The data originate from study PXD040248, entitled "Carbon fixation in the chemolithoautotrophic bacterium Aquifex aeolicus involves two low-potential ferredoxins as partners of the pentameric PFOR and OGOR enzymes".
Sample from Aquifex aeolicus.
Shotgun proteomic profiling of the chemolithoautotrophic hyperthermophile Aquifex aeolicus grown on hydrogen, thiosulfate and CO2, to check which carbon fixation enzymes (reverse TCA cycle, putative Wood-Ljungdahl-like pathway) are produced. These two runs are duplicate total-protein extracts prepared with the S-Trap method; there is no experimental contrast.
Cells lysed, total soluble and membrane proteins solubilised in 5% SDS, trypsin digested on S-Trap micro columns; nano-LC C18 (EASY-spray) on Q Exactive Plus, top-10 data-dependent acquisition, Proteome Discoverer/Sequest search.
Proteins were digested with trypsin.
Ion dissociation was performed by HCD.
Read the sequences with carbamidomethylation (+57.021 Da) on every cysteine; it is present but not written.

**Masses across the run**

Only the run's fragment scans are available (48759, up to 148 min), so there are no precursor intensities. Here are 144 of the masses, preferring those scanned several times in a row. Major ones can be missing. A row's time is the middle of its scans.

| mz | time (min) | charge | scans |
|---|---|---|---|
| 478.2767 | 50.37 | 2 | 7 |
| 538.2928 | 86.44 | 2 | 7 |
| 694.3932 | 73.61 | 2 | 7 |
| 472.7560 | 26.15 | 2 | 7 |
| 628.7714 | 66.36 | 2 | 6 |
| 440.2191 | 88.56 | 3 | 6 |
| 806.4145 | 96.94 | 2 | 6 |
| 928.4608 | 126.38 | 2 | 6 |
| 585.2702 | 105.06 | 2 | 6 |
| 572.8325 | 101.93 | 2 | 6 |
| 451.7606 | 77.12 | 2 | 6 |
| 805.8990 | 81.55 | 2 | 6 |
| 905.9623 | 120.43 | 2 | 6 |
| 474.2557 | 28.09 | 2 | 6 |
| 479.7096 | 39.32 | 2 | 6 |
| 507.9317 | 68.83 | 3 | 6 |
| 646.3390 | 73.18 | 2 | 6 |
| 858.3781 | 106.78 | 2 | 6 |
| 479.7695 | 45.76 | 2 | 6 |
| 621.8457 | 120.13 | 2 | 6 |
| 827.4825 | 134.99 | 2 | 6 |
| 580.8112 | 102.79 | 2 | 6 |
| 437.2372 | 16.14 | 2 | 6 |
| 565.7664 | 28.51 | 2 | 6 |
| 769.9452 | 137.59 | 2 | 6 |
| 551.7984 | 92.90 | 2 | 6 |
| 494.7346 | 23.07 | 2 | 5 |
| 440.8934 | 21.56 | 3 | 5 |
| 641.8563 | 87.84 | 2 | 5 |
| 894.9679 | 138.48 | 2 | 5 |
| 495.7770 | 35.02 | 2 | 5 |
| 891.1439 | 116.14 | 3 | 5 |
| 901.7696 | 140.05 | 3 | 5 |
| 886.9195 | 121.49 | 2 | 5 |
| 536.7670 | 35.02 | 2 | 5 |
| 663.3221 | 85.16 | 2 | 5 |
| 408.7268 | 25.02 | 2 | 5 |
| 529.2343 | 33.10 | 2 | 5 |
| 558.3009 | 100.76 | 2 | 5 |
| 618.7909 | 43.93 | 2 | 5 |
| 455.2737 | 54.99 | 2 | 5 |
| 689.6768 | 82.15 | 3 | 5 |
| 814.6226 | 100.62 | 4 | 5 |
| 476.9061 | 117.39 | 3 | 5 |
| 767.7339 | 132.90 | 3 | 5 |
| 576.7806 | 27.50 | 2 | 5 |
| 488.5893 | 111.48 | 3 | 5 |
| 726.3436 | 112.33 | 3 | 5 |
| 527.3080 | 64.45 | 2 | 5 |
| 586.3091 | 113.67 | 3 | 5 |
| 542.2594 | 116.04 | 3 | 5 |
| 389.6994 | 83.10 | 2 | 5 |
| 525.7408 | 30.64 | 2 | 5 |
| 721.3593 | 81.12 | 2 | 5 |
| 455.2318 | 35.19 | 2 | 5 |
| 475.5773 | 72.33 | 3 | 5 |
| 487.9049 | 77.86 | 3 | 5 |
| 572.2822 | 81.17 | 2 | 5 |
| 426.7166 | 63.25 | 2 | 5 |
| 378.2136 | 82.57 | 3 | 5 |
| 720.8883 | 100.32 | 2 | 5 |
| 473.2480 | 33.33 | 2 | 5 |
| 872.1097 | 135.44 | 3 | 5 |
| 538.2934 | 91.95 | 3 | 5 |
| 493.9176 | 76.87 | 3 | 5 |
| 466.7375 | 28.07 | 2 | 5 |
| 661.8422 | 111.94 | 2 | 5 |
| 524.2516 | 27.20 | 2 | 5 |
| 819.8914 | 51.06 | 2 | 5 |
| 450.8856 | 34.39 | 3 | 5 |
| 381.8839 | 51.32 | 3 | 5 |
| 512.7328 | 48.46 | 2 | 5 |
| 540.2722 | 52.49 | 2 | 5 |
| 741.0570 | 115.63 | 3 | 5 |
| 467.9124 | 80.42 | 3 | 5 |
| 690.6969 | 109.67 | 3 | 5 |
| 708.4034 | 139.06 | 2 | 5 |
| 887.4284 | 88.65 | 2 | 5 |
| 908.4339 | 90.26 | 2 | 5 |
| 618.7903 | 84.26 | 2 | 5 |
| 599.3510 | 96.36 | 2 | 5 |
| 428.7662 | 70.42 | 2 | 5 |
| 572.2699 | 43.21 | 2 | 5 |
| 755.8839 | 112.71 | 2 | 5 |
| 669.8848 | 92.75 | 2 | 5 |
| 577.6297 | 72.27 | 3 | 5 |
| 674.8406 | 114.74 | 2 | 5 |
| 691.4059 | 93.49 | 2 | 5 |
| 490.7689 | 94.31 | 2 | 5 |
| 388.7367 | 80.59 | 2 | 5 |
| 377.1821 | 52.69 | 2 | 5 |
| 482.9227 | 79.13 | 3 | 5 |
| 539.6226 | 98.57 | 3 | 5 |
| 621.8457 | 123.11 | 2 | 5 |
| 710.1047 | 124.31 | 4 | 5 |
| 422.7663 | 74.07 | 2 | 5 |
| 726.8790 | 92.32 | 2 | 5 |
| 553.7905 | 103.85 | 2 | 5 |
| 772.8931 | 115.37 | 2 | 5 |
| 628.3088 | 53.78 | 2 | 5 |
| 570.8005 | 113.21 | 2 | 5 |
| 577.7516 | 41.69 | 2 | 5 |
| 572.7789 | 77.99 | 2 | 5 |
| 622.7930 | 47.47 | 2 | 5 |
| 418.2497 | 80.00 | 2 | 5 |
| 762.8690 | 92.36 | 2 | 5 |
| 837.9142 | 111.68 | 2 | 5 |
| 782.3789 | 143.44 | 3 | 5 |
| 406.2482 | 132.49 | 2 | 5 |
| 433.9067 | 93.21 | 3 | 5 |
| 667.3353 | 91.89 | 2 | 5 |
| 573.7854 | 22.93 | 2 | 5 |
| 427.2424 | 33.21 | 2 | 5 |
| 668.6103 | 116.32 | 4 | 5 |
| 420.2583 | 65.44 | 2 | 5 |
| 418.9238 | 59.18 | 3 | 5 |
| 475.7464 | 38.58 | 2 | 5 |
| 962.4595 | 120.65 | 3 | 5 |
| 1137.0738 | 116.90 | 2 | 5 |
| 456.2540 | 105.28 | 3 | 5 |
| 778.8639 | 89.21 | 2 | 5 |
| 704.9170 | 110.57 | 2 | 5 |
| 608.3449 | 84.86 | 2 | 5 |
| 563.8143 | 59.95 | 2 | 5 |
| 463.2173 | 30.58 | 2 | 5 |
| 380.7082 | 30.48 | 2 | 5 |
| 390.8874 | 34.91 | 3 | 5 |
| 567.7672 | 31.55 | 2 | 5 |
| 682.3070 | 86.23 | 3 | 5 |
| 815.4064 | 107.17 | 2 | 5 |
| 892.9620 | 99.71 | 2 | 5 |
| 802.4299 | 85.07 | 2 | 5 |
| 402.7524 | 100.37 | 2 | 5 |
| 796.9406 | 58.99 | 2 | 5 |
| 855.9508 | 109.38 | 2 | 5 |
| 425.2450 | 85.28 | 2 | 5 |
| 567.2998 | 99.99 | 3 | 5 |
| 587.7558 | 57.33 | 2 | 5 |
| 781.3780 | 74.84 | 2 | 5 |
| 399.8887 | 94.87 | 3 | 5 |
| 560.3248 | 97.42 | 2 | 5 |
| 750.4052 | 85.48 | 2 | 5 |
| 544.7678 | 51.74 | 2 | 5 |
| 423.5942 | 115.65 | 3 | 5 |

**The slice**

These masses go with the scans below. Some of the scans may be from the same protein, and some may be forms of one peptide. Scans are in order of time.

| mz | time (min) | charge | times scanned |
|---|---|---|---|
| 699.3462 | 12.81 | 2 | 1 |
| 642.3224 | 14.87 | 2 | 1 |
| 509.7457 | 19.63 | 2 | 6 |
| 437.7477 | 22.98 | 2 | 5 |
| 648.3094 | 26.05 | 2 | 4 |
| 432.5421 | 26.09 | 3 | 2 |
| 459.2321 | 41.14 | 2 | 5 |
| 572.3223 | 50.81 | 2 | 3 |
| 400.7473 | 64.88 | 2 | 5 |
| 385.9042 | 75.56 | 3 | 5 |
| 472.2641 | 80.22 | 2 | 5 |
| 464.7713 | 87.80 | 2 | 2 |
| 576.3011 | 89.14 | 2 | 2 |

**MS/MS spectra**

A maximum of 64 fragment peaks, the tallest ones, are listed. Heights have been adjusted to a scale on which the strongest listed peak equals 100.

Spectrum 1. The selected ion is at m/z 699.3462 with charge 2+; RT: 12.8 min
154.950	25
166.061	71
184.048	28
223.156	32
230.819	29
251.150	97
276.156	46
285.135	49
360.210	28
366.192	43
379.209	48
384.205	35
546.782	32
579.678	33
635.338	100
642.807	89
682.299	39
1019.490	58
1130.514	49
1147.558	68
Assignments:
| m/z | ion |
|---|---|
| 223.156 | a2 |
| 251.150 | b2 |
| 276.156 | y2 |
| 379.209 | b3 |
| 642.807 | y10^2 |
| 1019.490 | y8 |
| 1130.514 | y9-NH3 |
| 1147.558 | y9 |
Rank 1: LHQKEDEIEEK (probable)

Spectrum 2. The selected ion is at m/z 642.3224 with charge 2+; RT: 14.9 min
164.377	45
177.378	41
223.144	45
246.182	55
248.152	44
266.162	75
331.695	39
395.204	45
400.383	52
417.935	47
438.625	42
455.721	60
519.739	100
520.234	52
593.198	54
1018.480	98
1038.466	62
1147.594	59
Assignments:
| m/z | ion |
|---|---|
| 246.182 | y2 |
| 248.152 | b2-H2O |
| 266.162 | b2 |
| 395.204 | b3 |
| 519.739 | b8^2 |
| 1018.480 | y8 |
| 1038.466 | b8 |
Rank 1: HKEHEFTEVK (probable)

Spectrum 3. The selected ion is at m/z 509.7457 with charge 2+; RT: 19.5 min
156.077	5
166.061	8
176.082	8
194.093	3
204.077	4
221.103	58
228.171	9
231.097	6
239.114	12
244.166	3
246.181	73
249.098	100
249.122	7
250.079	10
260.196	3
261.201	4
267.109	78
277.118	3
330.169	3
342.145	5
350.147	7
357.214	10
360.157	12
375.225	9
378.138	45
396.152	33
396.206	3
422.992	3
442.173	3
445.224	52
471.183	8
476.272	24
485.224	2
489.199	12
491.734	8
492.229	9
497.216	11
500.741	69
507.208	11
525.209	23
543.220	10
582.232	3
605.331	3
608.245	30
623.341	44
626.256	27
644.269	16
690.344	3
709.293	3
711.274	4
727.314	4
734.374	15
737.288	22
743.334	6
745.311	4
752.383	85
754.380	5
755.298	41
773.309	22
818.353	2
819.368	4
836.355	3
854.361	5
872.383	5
Assignments:
| m/z | ion |
|---|---|
| 228.171 | y2-H2O |
| 231.097 | int TE |
| 239.114 | a2 |
| 246.181 | y2 |
| 249.098 | b2-H2O |
| 249.122 | int FT |
| 267.109 | b2 |
| 277.118 | int EF |
| 330.169 | int TEV |
| 357.214 | y3-H2O |
| 375.225 | y3 |
| 378.138 | b3-H2O |
| 396.152 | b3 |
| 445.224 | y7^2 |
| 476.272 | y4 |
| 500.741 | p-H2O^2 |
| 507.208 | int EFTE |
| 525.209 | b4-H2O |
| 543.220 | b4 |
| 605.331 | y5-H2O |
| 623.341 | y5 |
| 626.256 | b5-H2O |
| 644.269 | b5 |
| 734.374 | y6-H2O |
| 745.311 | a6 |
| 752.383 | y6 |
| 755.298 | b6-H2O |
| 773.309 | b6 |
| 854.361 | b7-H2O |
| 872.383 | b7 |
Rank 1: EHEFTEVK (confident)

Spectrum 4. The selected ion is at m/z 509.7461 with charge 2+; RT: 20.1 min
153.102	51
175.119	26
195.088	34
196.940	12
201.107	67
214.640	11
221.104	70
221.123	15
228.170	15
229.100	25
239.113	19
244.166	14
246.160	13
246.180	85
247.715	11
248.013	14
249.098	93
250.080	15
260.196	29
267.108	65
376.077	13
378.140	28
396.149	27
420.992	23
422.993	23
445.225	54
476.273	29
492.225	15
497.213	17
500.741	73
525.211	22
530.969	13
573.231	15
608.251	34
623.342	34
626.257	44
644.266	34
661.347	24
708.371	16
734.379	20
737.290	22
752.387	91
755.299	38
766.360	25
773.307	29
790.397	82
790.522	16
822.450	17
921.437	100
The same precursor as scan 3. Shared peaks include that scan's b3, b5, b6, y2, y4, y5, y6 and y7^2.
Assignments:
| m/z | ion |
|---|---|
| 228.170 | y2-H2O |
| 239.113 | a2 |
| 246.180 | y2 |
| 249.098 | b2-H2O |
| 267.108 | b2 |
| 378.140 | b3-H2O |
| 396.149 | b3 |
| 445.225 | y7^2 |
| 476.273 | y4 |
| 500.741 | p-H2O^2 |
| 525.211 | b4-H2O |
| 623.342 | y5 |
| 626.257 | b5-H2O |
| 644.266 | b5 |
| 734.379 | y6-H2O |
| 752.387 | y6 |
| 755.299 | b6-H2O |
| 773.307 | b6 |
Rank 1: EHEFTEVK (confident)

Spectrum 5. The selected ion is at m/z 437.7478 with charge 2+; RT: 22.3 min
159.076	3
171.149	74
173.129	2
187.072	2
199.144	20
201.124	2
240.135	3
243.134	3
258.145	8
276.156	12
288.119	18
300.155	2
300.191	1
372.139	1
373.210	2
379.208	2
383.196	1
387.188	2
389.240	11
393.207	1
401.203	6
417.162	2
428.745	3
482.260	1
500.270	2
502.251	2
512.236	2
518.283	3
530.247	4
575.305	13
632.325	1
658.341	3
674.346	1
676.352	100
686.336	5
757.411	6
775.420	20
Assignments:
| m/z | ion |
|---|---|
| 159.076 | int TG |
| 171.149 | a2 |
| 173.129 | int VT-CO |
| 187.072 | int GE |
| 199.144 | b2 |
| 201.124 | int VT |
| 243.134 | int EI |
| 258.145 | y2-H2O |
| 276.156 | y2 |
| 288.119 | int TGE |
| 300.155 | int GEI |
| 300.191 | b3 |
| 379.208 | y7-H2O^2 |
| 387.188 | int VTGE |
| 389.240 | y3 |
| 401.203 | int TGEI |
| 428.745 | p-H2O^2 |
| 500.270 | y4-H2O |
| 518.283 | y4 |
| 575.305 | y5 |
| 658.341 | y6-H2O |
| 676.352 | y6 |
| 757.411 | y7-H2O |
| 775.420 | y7 |
Rank 1: VVTGEIEK (confident)

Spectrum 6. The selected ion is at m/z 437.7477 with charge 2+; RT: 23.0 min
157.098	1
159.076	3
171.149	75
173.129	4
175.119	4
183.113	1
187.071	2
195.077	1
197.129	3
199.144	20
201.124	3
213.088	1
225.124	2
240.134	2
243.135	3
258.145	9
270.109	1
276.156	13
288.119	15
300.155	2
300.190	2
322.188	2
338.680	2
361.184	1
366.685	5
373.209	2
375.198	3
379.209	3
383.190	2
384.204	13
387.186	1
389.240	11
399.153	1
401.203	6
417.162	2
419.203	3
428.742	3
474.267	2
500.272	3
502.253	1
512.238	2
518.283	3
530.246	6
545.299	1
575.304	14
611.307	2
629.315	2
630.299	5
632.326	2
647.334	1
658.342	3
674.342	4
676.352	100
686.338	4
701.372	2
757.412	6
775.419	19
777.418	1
The same precursor as scan 5. Recurring here: that scan's b2, b3, y2, y3, y4, y5, y6 and y7.
Assignments:
| m/z | ion |
|---|---|
| 159.076 | int TG |
| 171.149 | a2 |
| 173.129 | int VT-CO |
| 183.113 | int VT-H2O |
| 187.071 | int GE |
| 199.144 | b2 |
| 201.124 | int VT |
| 225.124 | int EI-H2O |
| 243.135 | int EI |
| 258.145 | y2-H2O |
| 270.109 | int TGE-H2O |
| 276.156 | y2 |
| 288.119 | int TGE |
| 300.155 | int GEI |
| 300.190 | b3 |
| 338.680 | y6^2 |
| 379.209 | y7-H2O^2 |
| 387.186 | int VTGE |
| 389.240 | y3 |
| 401.203 | int TGEI |
| 428.742 | p-H2O^2 |
| 500.272 | y4-H2O |
| 518.283 | y4 |
| 575.304 | y5 |
| 658.342 | y6-H2O |
| 676.352 | y6 |
| 757.412 | y7-H2O |
| 775.419 | y7 |
Rank 1: VVTGEIEK (confident)

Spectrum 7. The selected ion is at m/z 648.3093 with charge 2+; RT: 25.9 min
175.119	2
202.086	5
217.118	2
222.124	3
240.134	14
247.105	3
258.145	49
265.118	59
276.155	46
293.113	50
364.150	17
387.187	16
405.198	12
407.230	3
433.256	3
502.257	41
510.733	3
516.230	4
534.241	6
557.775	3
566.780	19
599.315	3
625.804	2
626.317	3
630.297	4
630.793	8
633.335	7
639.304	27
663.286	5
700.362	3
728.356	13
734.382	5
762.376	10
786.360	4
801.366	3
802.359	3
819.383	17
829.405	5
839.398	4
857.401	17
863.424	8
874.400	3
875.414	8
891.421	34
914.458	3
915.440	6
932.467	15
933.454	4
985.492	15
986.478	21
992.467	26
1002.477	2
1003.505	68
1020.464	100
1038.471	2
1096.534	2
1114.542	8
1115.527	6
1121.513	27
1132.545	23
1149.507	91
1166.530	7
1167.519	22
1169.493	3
Assignments:
| m/z | ion |
|---|---|
| 258.145 | y2-H2O |
| 265.118 | a2 |
| 276.155 | y2 |
| 293.113 | b2 |
| 364.150 | b3 |
| 387.187 | y3-H2O |
| 405.198 | y3 |
| 502.257 | y8^2 |
| 510.733 | b8^2 |
| 516.230 | y4-H2O |
| 534.241 | y4 |
| 557.775 | y9-H2O^2 |
| 566.780 | y9^2 |
| 633.335 | b5 |
| 639.304 | p-H2O^2 |
| 663.286 | y5 |
| 734.382 | a6 |
| 762.376 | b6 |
| 801.366 | y6-H2O |
| 802.359 | y6-NH3 |
| 819.383 | y6 |
| 863.424 | a7 |
| 874.400 | b7-NH3 |
| 891.421 | b7 |
| 914.458 | y7-H2O |
| 915.440 | y7-NH3 |
| 932.467 | y7 |
| 985.492 | y8-H2O |
| 986.478 | y8-NH3 |
| 992.467 | a8 |
| 1003.505 | y8 |
| 1020.464 | b8 |
| 1114.542 | y9-H2O |
| 1115.527 | y9-NH3 |
| 1121.513 | a9 |
| 1132.545 | y9 |
| 1149.507 | b9 |
Rank 1: YEALREEEEK (confident)

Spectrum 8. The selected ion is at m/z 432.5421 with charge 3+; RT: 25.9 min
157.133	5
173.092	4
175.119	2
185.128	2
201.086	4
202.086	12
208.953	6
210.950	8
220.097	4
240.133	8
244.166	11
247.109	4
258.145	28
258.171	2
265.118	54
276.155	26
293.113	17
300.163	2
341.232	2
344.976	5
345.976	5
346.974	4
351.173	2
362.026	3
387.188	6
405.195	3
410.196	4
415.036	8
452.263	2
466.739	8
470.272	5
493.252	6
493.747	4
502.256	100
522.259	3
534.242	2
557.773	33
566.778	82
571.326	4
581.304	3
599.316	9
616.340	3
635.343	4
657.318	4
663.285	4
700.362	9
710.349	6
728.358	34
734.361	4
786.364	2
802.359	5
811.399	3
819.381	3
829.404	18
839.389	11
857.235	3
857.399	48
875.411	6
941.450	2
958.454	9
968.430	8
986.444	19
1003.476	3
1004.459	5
Same neutral mass as scan 7, at another charge and at about the same time. Recurring here: scan 7's b2, y2, y3, y4, y5, y6, y8^2 and y9^2.
Assignments:
| m/z | ion |
|---|---|
| 157.133 | int AL-CO |
| 173.092 | int EA-CO |
| 185.128 | int AL |
| 201.086 | int EA |
| 258.145 | y2-H2O |
| 265.118 | a2 |
| 276.155 | y2 |
| 293.113 | b2 |
| 341.232 | int ALR |
| 387.188 | y3-H2O |
| 405.195 | y3 |
| 410.196 | y6^2 |
| 466.739 | y7^2 |
| 470.272 | int EALR |
| 493.252 | y8-H2O^2 |
| 493.747 | y8-NH3^2 |
| 502.256 | y8^2 |
| 534.242 | y4 |
| 557.773 | y9-H2O^2 |
| 566.778 | y9^2 |
| 663.285 | y5 |
| 802.359 | y6-NH3 |
| 819.381 | y6 |
Rank 1: YEALREEEEK (confident)

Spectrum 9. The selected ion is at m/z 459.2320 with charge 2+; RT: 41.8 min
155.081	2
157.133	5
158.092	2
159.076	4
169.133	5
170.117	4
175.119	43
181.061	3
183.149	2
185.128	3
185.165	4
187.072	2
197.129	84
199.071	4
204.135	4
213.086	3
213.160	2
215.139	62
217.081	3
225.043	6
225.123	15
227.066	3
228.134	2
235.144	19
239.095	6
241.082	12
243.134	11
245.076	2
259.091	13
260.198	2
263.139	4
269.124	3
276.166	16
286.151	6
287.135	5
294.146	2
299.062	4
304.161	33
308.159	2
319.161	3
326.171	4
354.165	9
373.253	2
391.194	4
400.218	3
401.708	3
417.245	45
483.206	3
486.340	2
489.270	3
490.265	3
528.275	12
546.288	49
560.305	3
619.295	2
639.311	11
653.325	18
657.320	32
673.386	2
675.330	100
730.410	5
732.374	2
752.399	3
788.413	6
Assignments:
| m/z | ion |
|---|---|
| 158.092 | y1-NH3 |
| 175.119 | y1 |
| 215.139 | a2 |
| 225.123 | b2-H2O |
| 241.082 | int EE-H2O |
| 243.134 | b2 |
| 259.091 | int EE |
| 286.151 | y2-H2O |
| 287.135 | y2-NH3 |
| 304.161 | y2 |
| 354.165 | b3-H2O |
| 400.218 | y3-NH3 |
| 417.245 | y3 |
| 483.206 | b4-H2O |
| 528.275 | y4-H2O |
| 546.288 | y4 |
| 657.320 | y5-H2O |
| 675.330 | y5 |
| 788.413 | y6 |
Rank 1: EIEELER (confident)

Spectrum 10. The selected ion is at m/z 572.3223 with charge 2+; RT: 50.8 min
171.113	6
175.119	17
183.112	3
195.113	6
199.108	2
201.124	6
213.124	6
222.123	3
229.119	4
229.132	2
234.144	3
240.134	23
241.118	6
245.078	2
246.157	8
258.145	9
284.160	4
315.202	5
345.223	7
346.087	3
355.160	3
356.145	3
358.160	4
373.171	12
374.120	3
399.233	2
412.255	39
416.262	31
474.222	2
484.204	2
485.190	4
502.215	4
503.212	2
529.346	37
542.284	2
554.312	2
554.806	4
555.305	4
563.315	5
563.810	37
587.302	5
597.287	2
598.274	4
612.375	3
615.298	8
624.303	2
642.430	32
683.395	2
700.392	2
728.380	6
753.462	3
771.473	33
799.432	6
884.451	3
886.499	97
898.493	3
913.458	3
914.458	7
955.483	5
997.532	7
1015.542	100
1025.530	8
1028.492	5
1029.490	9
Assignments:
| m/z | ion |
|---|---|
| 171.113 | int AV |
| 175.119 | y1 |
| 229.132 | y2-NH3 |
| 240.134 | b2-H2O |
| 241.118 | b2-NH3 |
| 245.078 | int ED |
| 246.157 | y2 |
| 258.145 | b2 |
| 345.223 | y3 |
| 355.160 | b3-H2O |
| 356.145 | b3-NH3 |
| 358.160 | int DEL |
| 373.171 | b3 |
| 374.120 | int EDE |
| 399.233 | y4-NH3 |
| 416.262 | y4 |
| 474.222 | a4 |
| 484.204 | b4-H2O |
| 485.190 | b4-NH3 |
| 502.215 | b4 |
| 529.346 | y5 |
| 563.315 | p-H2O^2 |
| 563.810 | p-NH3^2 |
| 587.302 | a5 |
| 597.287 | b5-H2O |
| 598.274 | b5-NH3 |
| 615.298 | b5 |
| 642.430 | y6 |
| 700.392 | a6 |
| 728.380 | b6 |
| 753.462 | y7-H2O |
| 771.473 | y7 |
| 886.499 | y8 |
| 898.493 | b8 |
| 997.532 | y9-H2O |
| 1015.542 | y9 |
Rank 1: KEDELIAVAR (confident)
Likely also present: IDDDASIPPAK, charge 2, m/z 571.29; its peaks: b2 229.119, y3 315.202, y4 412.255, y6 612.375, y9 913.458, y10 1028.492

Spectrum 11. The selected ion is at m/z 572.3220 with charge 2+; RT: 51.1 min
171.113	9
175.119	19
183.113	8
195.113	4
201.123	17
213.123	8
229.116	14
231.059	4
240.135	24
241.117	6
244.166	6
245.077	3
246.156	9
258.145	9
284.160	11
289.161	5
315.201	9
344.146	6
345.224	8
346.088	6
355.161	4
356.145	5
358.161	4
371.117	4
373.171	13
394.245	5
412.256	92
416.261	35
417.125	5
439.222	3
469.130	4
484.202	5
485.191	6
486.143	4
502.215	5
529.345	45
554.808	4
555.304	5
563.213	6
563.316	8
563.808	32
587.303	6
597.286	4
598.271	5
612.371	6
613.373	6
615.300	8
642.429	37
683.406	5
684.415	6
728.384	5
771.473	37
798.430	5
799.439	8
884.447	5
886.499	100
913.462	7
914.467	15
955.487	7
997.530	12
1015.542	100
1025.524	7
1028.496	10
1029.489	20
Same precursor as scan 10 and at about the same time. Recurring here: scan 10's y2, y3, y4, y5, y6, y7, y8 and y9.
Assignments:
| m/z | ion |
|---|---|
| 171.113 | int AV |
| 175.119 | y1 |
| 240.135 | b2-H2O |
| 241.117 | b2-NH3 |
| 245.077 | int ED |
| 246.156 | y2 |
| 258.145 | b2 |
| 345.224 | y3 |
| 355.161 | b3-H2O |
| 356.145 | b3-NH3 |
| 358.161 | int DEL |
| 373.171 | b3 |
| 416.261 | y4 |
| 484.202 | b4-H2O |
| 485.191 | b4-NH3 |
| 502.215 | b4 |
| 529.345 | y5 |
| 563.316 | p-H2O^2 |
| 563.808 | p-NH3^2 |
| 587.303 | a5 |
| 597.286 | b5-H2O |
| 598.271 | b5-NH3 |
| 615.300 | b5 |
| 642.429 | y6 |
| 728.384 | b6 |
| 771.473 | y7 |
| 886.499 | y8 |
| 997.530 | y9-H2O |
| 1015.542 | y9 |
Rank 1: KEDELIAVAR (confident)
Likely also present: IDDDASIPPAK, charge 2, m/z 571.29; its peaks: b2 229.116, y3 315.201, b3 344.146, y4 412.256, y6 612.371, y7 683.406, y8 798.430, y9 913.462, y10 1028.496

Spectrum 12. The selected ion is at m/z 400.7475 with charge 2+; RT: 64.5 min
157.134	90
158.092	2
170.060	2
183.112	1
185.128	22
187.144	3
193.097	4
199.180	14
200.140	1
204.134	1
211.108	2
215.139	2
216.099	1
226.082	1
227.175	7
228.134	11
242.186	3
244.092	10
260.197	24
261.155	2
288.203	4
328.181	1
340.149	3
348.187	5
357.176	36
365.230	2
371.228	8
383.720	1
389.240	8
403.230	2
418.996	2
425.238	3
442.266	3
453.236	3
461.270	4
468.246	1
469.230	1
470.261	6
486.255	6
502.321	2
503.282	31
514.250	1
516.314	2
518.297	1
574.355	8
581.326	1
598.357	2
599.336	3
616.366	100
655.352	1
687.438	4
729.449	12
Assignments:
| m/z | ion |
|---|---|
| 157.134 | a2 |
| 185.128 | b2 |
| 199.180 | int LL-CO |
| 200.140 | int LN-CO |
| 216.099 | int NE-CO |
| 226.082 | int NE-H2O |
| 227.175 | int LL |
| 228.134 | int LN |
| 242.186 | y2-H2O |
| 244.092 | int NE |
| 260.197 | y2 |
| 357.176 | int LNE |
| 365.230 | y6^2 |
| 371.228 | y3-H2O |
| 389.240 | y3 |
| 470.261 | int LLNE |
| 486.255 | y4-NH3 |
| 503.282 | y4 |
| 598.357 | y5-H2O |
| 599.336 | y5-NH3 |
| 616.366 | y5 |
| 729.449 | y6 |
Rank 1: ALLNELK (confident)

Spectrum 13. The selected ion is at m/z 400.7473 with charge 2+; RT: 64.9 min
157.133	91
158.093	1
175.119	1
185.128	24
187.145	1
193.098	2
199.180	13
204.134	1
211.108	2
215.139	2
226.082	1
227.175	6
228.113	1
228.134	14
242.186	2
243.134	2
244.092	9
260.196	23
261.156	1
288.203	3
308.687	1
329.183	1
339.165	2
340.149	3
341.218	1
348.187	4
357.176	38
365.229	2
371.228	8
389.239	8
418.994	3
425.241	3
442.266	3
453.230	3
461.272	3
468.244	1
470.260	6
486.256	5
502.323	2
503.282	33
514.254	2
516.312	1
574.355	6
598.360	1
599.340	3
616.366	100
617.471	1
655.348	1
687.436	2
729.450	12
The same precursor as scan 12 and at about the same time. The peaks in common include that scan's b2, y2, y3, y4, y5, y6 and y6^2.
Assignments:
| m/z | ion |
|---|---|
| 157.133 | a2 |
| 185.128 | b2 |
| 199.180 | int LL-CO |
| 215.139 | int EL-CO |
| 226.082 | int NE-H2O |
| 227.175 | int LL |
| 228.134 | int LN |
| 242.186 | y2-H2O |
| 243.134 | int EL |
| 244.092 | int NE |
| 260.196 | y2 |
| 308.687 | y5^2 |
| 339.165 | int LNE-H2O |
| 341.218 | int LLN |
| 357.176 | int LNE |
| 365.229 | y6^2 |
| 371.228 | y3-H2O |
| 389.239 | y3 |
| 470.260 | int LLNE |
| 486.256 | y4-NH3 |
| 503.282 | y4 |
| 598.360 | y5-H2O |
| 599.340 | y5-NH3 |
| 616.366 | y5 |
| 729.450 | y6 |
Rank 1: ALLNELK (confident)

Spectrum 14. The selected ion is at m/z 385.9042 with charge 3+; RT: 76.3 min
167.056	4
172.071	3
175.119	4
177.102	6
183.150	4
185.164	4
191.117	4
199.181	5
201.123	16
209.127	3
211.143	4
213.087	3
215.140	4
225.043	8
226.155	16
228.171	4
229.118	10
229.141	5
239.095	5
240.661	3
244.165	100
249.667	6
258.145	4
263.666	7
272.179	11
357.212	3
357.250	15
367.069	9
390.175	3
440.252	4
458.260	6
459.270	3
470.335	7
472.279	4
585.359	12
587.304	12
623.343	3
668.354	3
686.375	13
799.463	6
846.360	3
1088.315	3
Assignments:
| m/z | ion |
|---|---|
| 201.123 | int LD-CO |
| 211.143 | b2-NH3 |
| 215.140 | int TL |
| 226.155 | y2-H2O |
| 228.171 | b2 |
| 229.118 | int LD |
| 244.165 | y2 |
| 258.145 | int KE |
| 357.212 | b3 |
| 357.250 | y3 |
| 440.252 | b4-H2O |
| 458.260 | b4 |
| 470.335 | y4 |
| 472.279 | int KETL |
| 585.359 | y5 |
| 668.354 | b6-H2O |
| 686.375 | b6 |
| 799.463 | b7 |
Rank 1: VKETLDLIPK (confident)

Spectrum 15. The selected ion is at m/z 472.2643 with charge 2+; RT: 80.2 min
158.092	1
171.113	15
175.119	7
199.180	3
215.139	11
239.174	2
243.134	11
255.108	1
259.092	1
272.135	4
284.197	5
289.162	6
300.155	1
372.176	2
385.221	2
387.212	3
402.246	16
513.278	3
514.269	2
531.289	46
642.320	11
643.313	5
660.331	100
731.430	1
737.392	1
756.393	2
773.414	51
Assignments:
| m/z | ion |
|---|---|
| 158.092 | y1-NH3 |
| 171.113 | b2 |
| 175.119 | y1 |
| 215.139 | int IE-CO |
| 243.134 | int IE |
| 259.092 | int EE |
| 272.135 | y2-NH3 |
| 284.197 | b3 |
| 289.162 | y2 |
| 372.176 | int IEE |
| 385.221 | y3-NH3 |
| 387.212 | y6^2 |
| 402.246 | y3 |
| 513.278 | y4-H2O |
| 531.289 | y4 |
| 642.320 | y5-H2O |
| 660.331 | y5 |
| 756.393 | y6-NH3 |
| 773.414 | y6 |
Rank 1: GLIEELNR (confident)

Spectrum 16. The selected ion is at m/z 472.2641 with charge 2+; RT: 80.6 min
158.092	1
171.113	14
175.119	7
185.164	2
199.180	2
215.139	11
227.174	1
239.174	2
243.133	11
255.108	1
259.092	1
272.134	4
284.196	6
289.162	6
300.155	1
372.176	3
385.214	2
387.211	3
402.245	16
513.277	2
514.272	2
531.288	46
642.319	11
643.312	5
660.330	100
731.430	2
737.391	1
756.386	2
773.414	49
The same precursor as scan 15 and at about the same time. Recurring here: that scan's b3, y1, y2, y3, y4, y5, y6 and y6^2.
Assignments:
| m/z | ion |
|---|---|
| 158.092 | y1-NH3 |
| 171.113 | b2 |
| 175.119 | y1 |
| 199.180 | int LI-CO |
| 215.139 | int IE-CO |
| 227.174 | int LI |
| 243.133 | int IE |
| 259.092 | int EE |
| 272.134 | y2-NH3 |
| 284.196 | b3 |
| 289.162 | y2 |
| 372.176 | int IEE |
| 387.211 | y6^2 |
| 402.245 | y3 |
| 513.277 | y4-H2O |
| 531.288 | y4 |
| 642.319 | y5-H2O |
| 660.330 | y5 |
| 756.386 | y6-NH3 |
| 773.414 | y6 |
Rank 1: GLIEELNR (confident)

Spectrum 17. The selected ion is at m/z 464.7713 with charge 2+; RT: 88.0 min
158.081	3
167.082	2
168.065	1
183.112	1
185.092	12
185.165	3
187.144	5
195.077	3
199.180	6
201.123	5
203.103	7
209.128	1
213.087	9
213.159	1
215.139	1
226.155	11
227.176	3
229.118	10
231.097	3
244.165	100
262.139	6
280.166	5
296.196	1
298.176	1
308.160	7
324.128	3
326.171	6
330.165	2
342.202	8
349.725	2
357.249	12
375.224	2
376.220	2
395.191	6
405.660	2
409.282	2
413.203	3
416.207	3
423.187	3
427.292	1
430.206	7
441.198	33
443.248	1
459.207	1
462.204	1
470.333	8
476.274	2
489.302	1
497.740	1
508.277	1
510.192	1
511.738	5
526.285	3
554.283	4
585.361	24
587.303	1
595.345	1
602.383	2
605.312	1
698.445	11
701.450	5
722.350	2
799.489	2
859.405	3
Compared with scan 14, this peptide measures about 227.16 Da lighter. Shared peaks include scan 14's y2, y3, y4 and y5. Shifted by that mass: scan 14's b4 to 231.097 (b2 here), b6 to 459.207 (b4 here).
Assignments:
| m/z | ion |
|---|---|
| 187.144 | int TL-CO |
| 199.180 | int LI-CO |
| 201.123 | int LD-CO |
| 203.103 | a2 |
| 213.087 | b2-H2O |
| 215.139 | int TL |
| 226.155 | y2-H2O |
| 227.176 | int LI |
| 229.118 | int LD |
| 231.097 | b2 |
| 244.165 | y2 |
| 326.171 | b3-H2O |
| 330.165 | int TLD |
| 342.202 | int LDL |
| 349.725 | y6^2 |
| 357.249 | y3 |
| 441.198 | b4-H2O |
| 443.248 | int TLDL |
| 459.207 | b4 |
| 470.333 | y4 |
| 554.283 | b5-H2O |
| 585.361 | y5 |
| 698.445 | y6 |
| 799.489 | y7 |
Rank 1: ETLDLIPK (confident)

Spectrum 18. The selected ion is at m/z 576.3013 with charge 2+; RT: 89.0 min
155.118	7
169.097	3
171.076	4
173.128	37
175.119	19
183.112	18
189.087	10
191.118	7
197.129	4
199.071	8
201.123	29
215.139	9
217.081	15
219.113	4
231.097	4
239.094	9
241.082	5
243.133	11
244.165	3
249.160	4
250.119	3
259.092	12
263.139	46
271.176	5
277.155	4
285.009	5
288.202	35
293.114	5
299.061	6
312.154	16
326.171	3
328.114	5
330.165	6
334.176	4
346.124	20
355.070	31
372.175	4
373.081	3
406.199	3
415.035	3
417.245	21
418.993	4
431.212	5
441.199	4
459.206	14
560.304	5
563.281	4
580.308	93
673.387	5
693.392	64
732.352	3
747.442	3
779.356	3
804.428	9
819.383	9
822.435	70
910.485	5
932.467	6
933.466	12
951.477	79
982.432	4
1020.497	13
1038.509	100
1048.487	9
Assignments:
| m/z | ion |
|---|---|
| 173.128 | a2 |
| 175.119 | y1 |
| 183.112 | b2-H2O |
| 189.087 | int SE-CO |
| 199.071 | int SE-H2O |
| 201.123 | b2 |
| 215.139 | int EI-CO |
| 217.081 | int SE |
| 231.097 | int EE-CO |
| 241.082 | int EE-H2O |
| 243.133 | int EI |
| 249.160 | int IY-CO |
| 259.092 | int EE |
| 271.176 | y2-NH3 |
| 277.155 | int IY |
| 288.202 | y2 |
| 293.114 | int YE |
| 312.154 | b3-H2O |
| 328.114 | int SEE-H2O |
| 330.165 | b3 |
| 346.124 | int SEE |
| 372.175 | int EEI |
| 406.199 | int EIY |
| 417.245 | y3 |
| 431.212 | a4 |
| 441.199 | b4-H2O |
| 459.206 | b4 |
| 563.281 | y4-NH3 |
| 580.308 | y4 |
| 693.392 | y5 |
| 804.428 | y6-H2O |
| 822.435 | y6 |
| 933.466 | y7-H2O |
| 951.477 | y7 |
| 1020.497 | y8-H2O |
| 1038.509 | y8 |
Rank 1: LSEEIYELR (confident)

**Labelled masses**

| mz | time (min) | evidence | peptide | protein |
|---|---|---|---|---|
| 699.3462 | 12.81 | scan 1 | LHQKEDEIEEK | aq_1476 |
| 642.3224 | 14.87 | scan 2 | HKEHEFTEVK | aq_1476 |
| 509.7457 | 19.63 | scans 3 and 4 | EHEFTEVK | aq_1476 |
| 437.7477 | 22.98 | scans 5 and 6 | VVTGEIEK | aq_1476 |
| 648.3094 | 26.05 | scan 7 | YEALREEEEK | aq_1476 |
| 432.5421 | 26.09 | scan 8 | YEALREEEEK | aq_1476 |
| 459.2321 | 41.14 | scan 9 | EIEELER | aq_1476 |
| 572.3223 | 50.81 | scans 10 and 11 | KEDELIAVAR | aq_1476 |
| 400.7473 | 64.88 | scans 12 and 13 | ALLNELK | aq_1476 |
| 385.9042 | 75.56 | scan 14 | VKETLDLIPK | aq_1476 |
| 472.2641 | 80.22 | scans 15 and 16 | GLIEELNR | aq_1476 |
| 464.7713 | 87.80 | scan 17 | ETLDLIPK | aq_1476 |
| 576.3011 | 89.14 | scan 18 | LSEEIYELR | aq_1476 |

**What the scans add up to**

- Scans 1, 2, 3, 4, 5, 6, 7, 8, 9, 10, 11, 12, 13, 14, 15, 16, 17 and 18: 12 peptides of Uncharacterized protein aq_1476 (aq_1476, O67453). These scans cover residues 13-20, 28-44, 56-65, 69-78, 114-122, 125-145 and 155-169 of its 180 residues.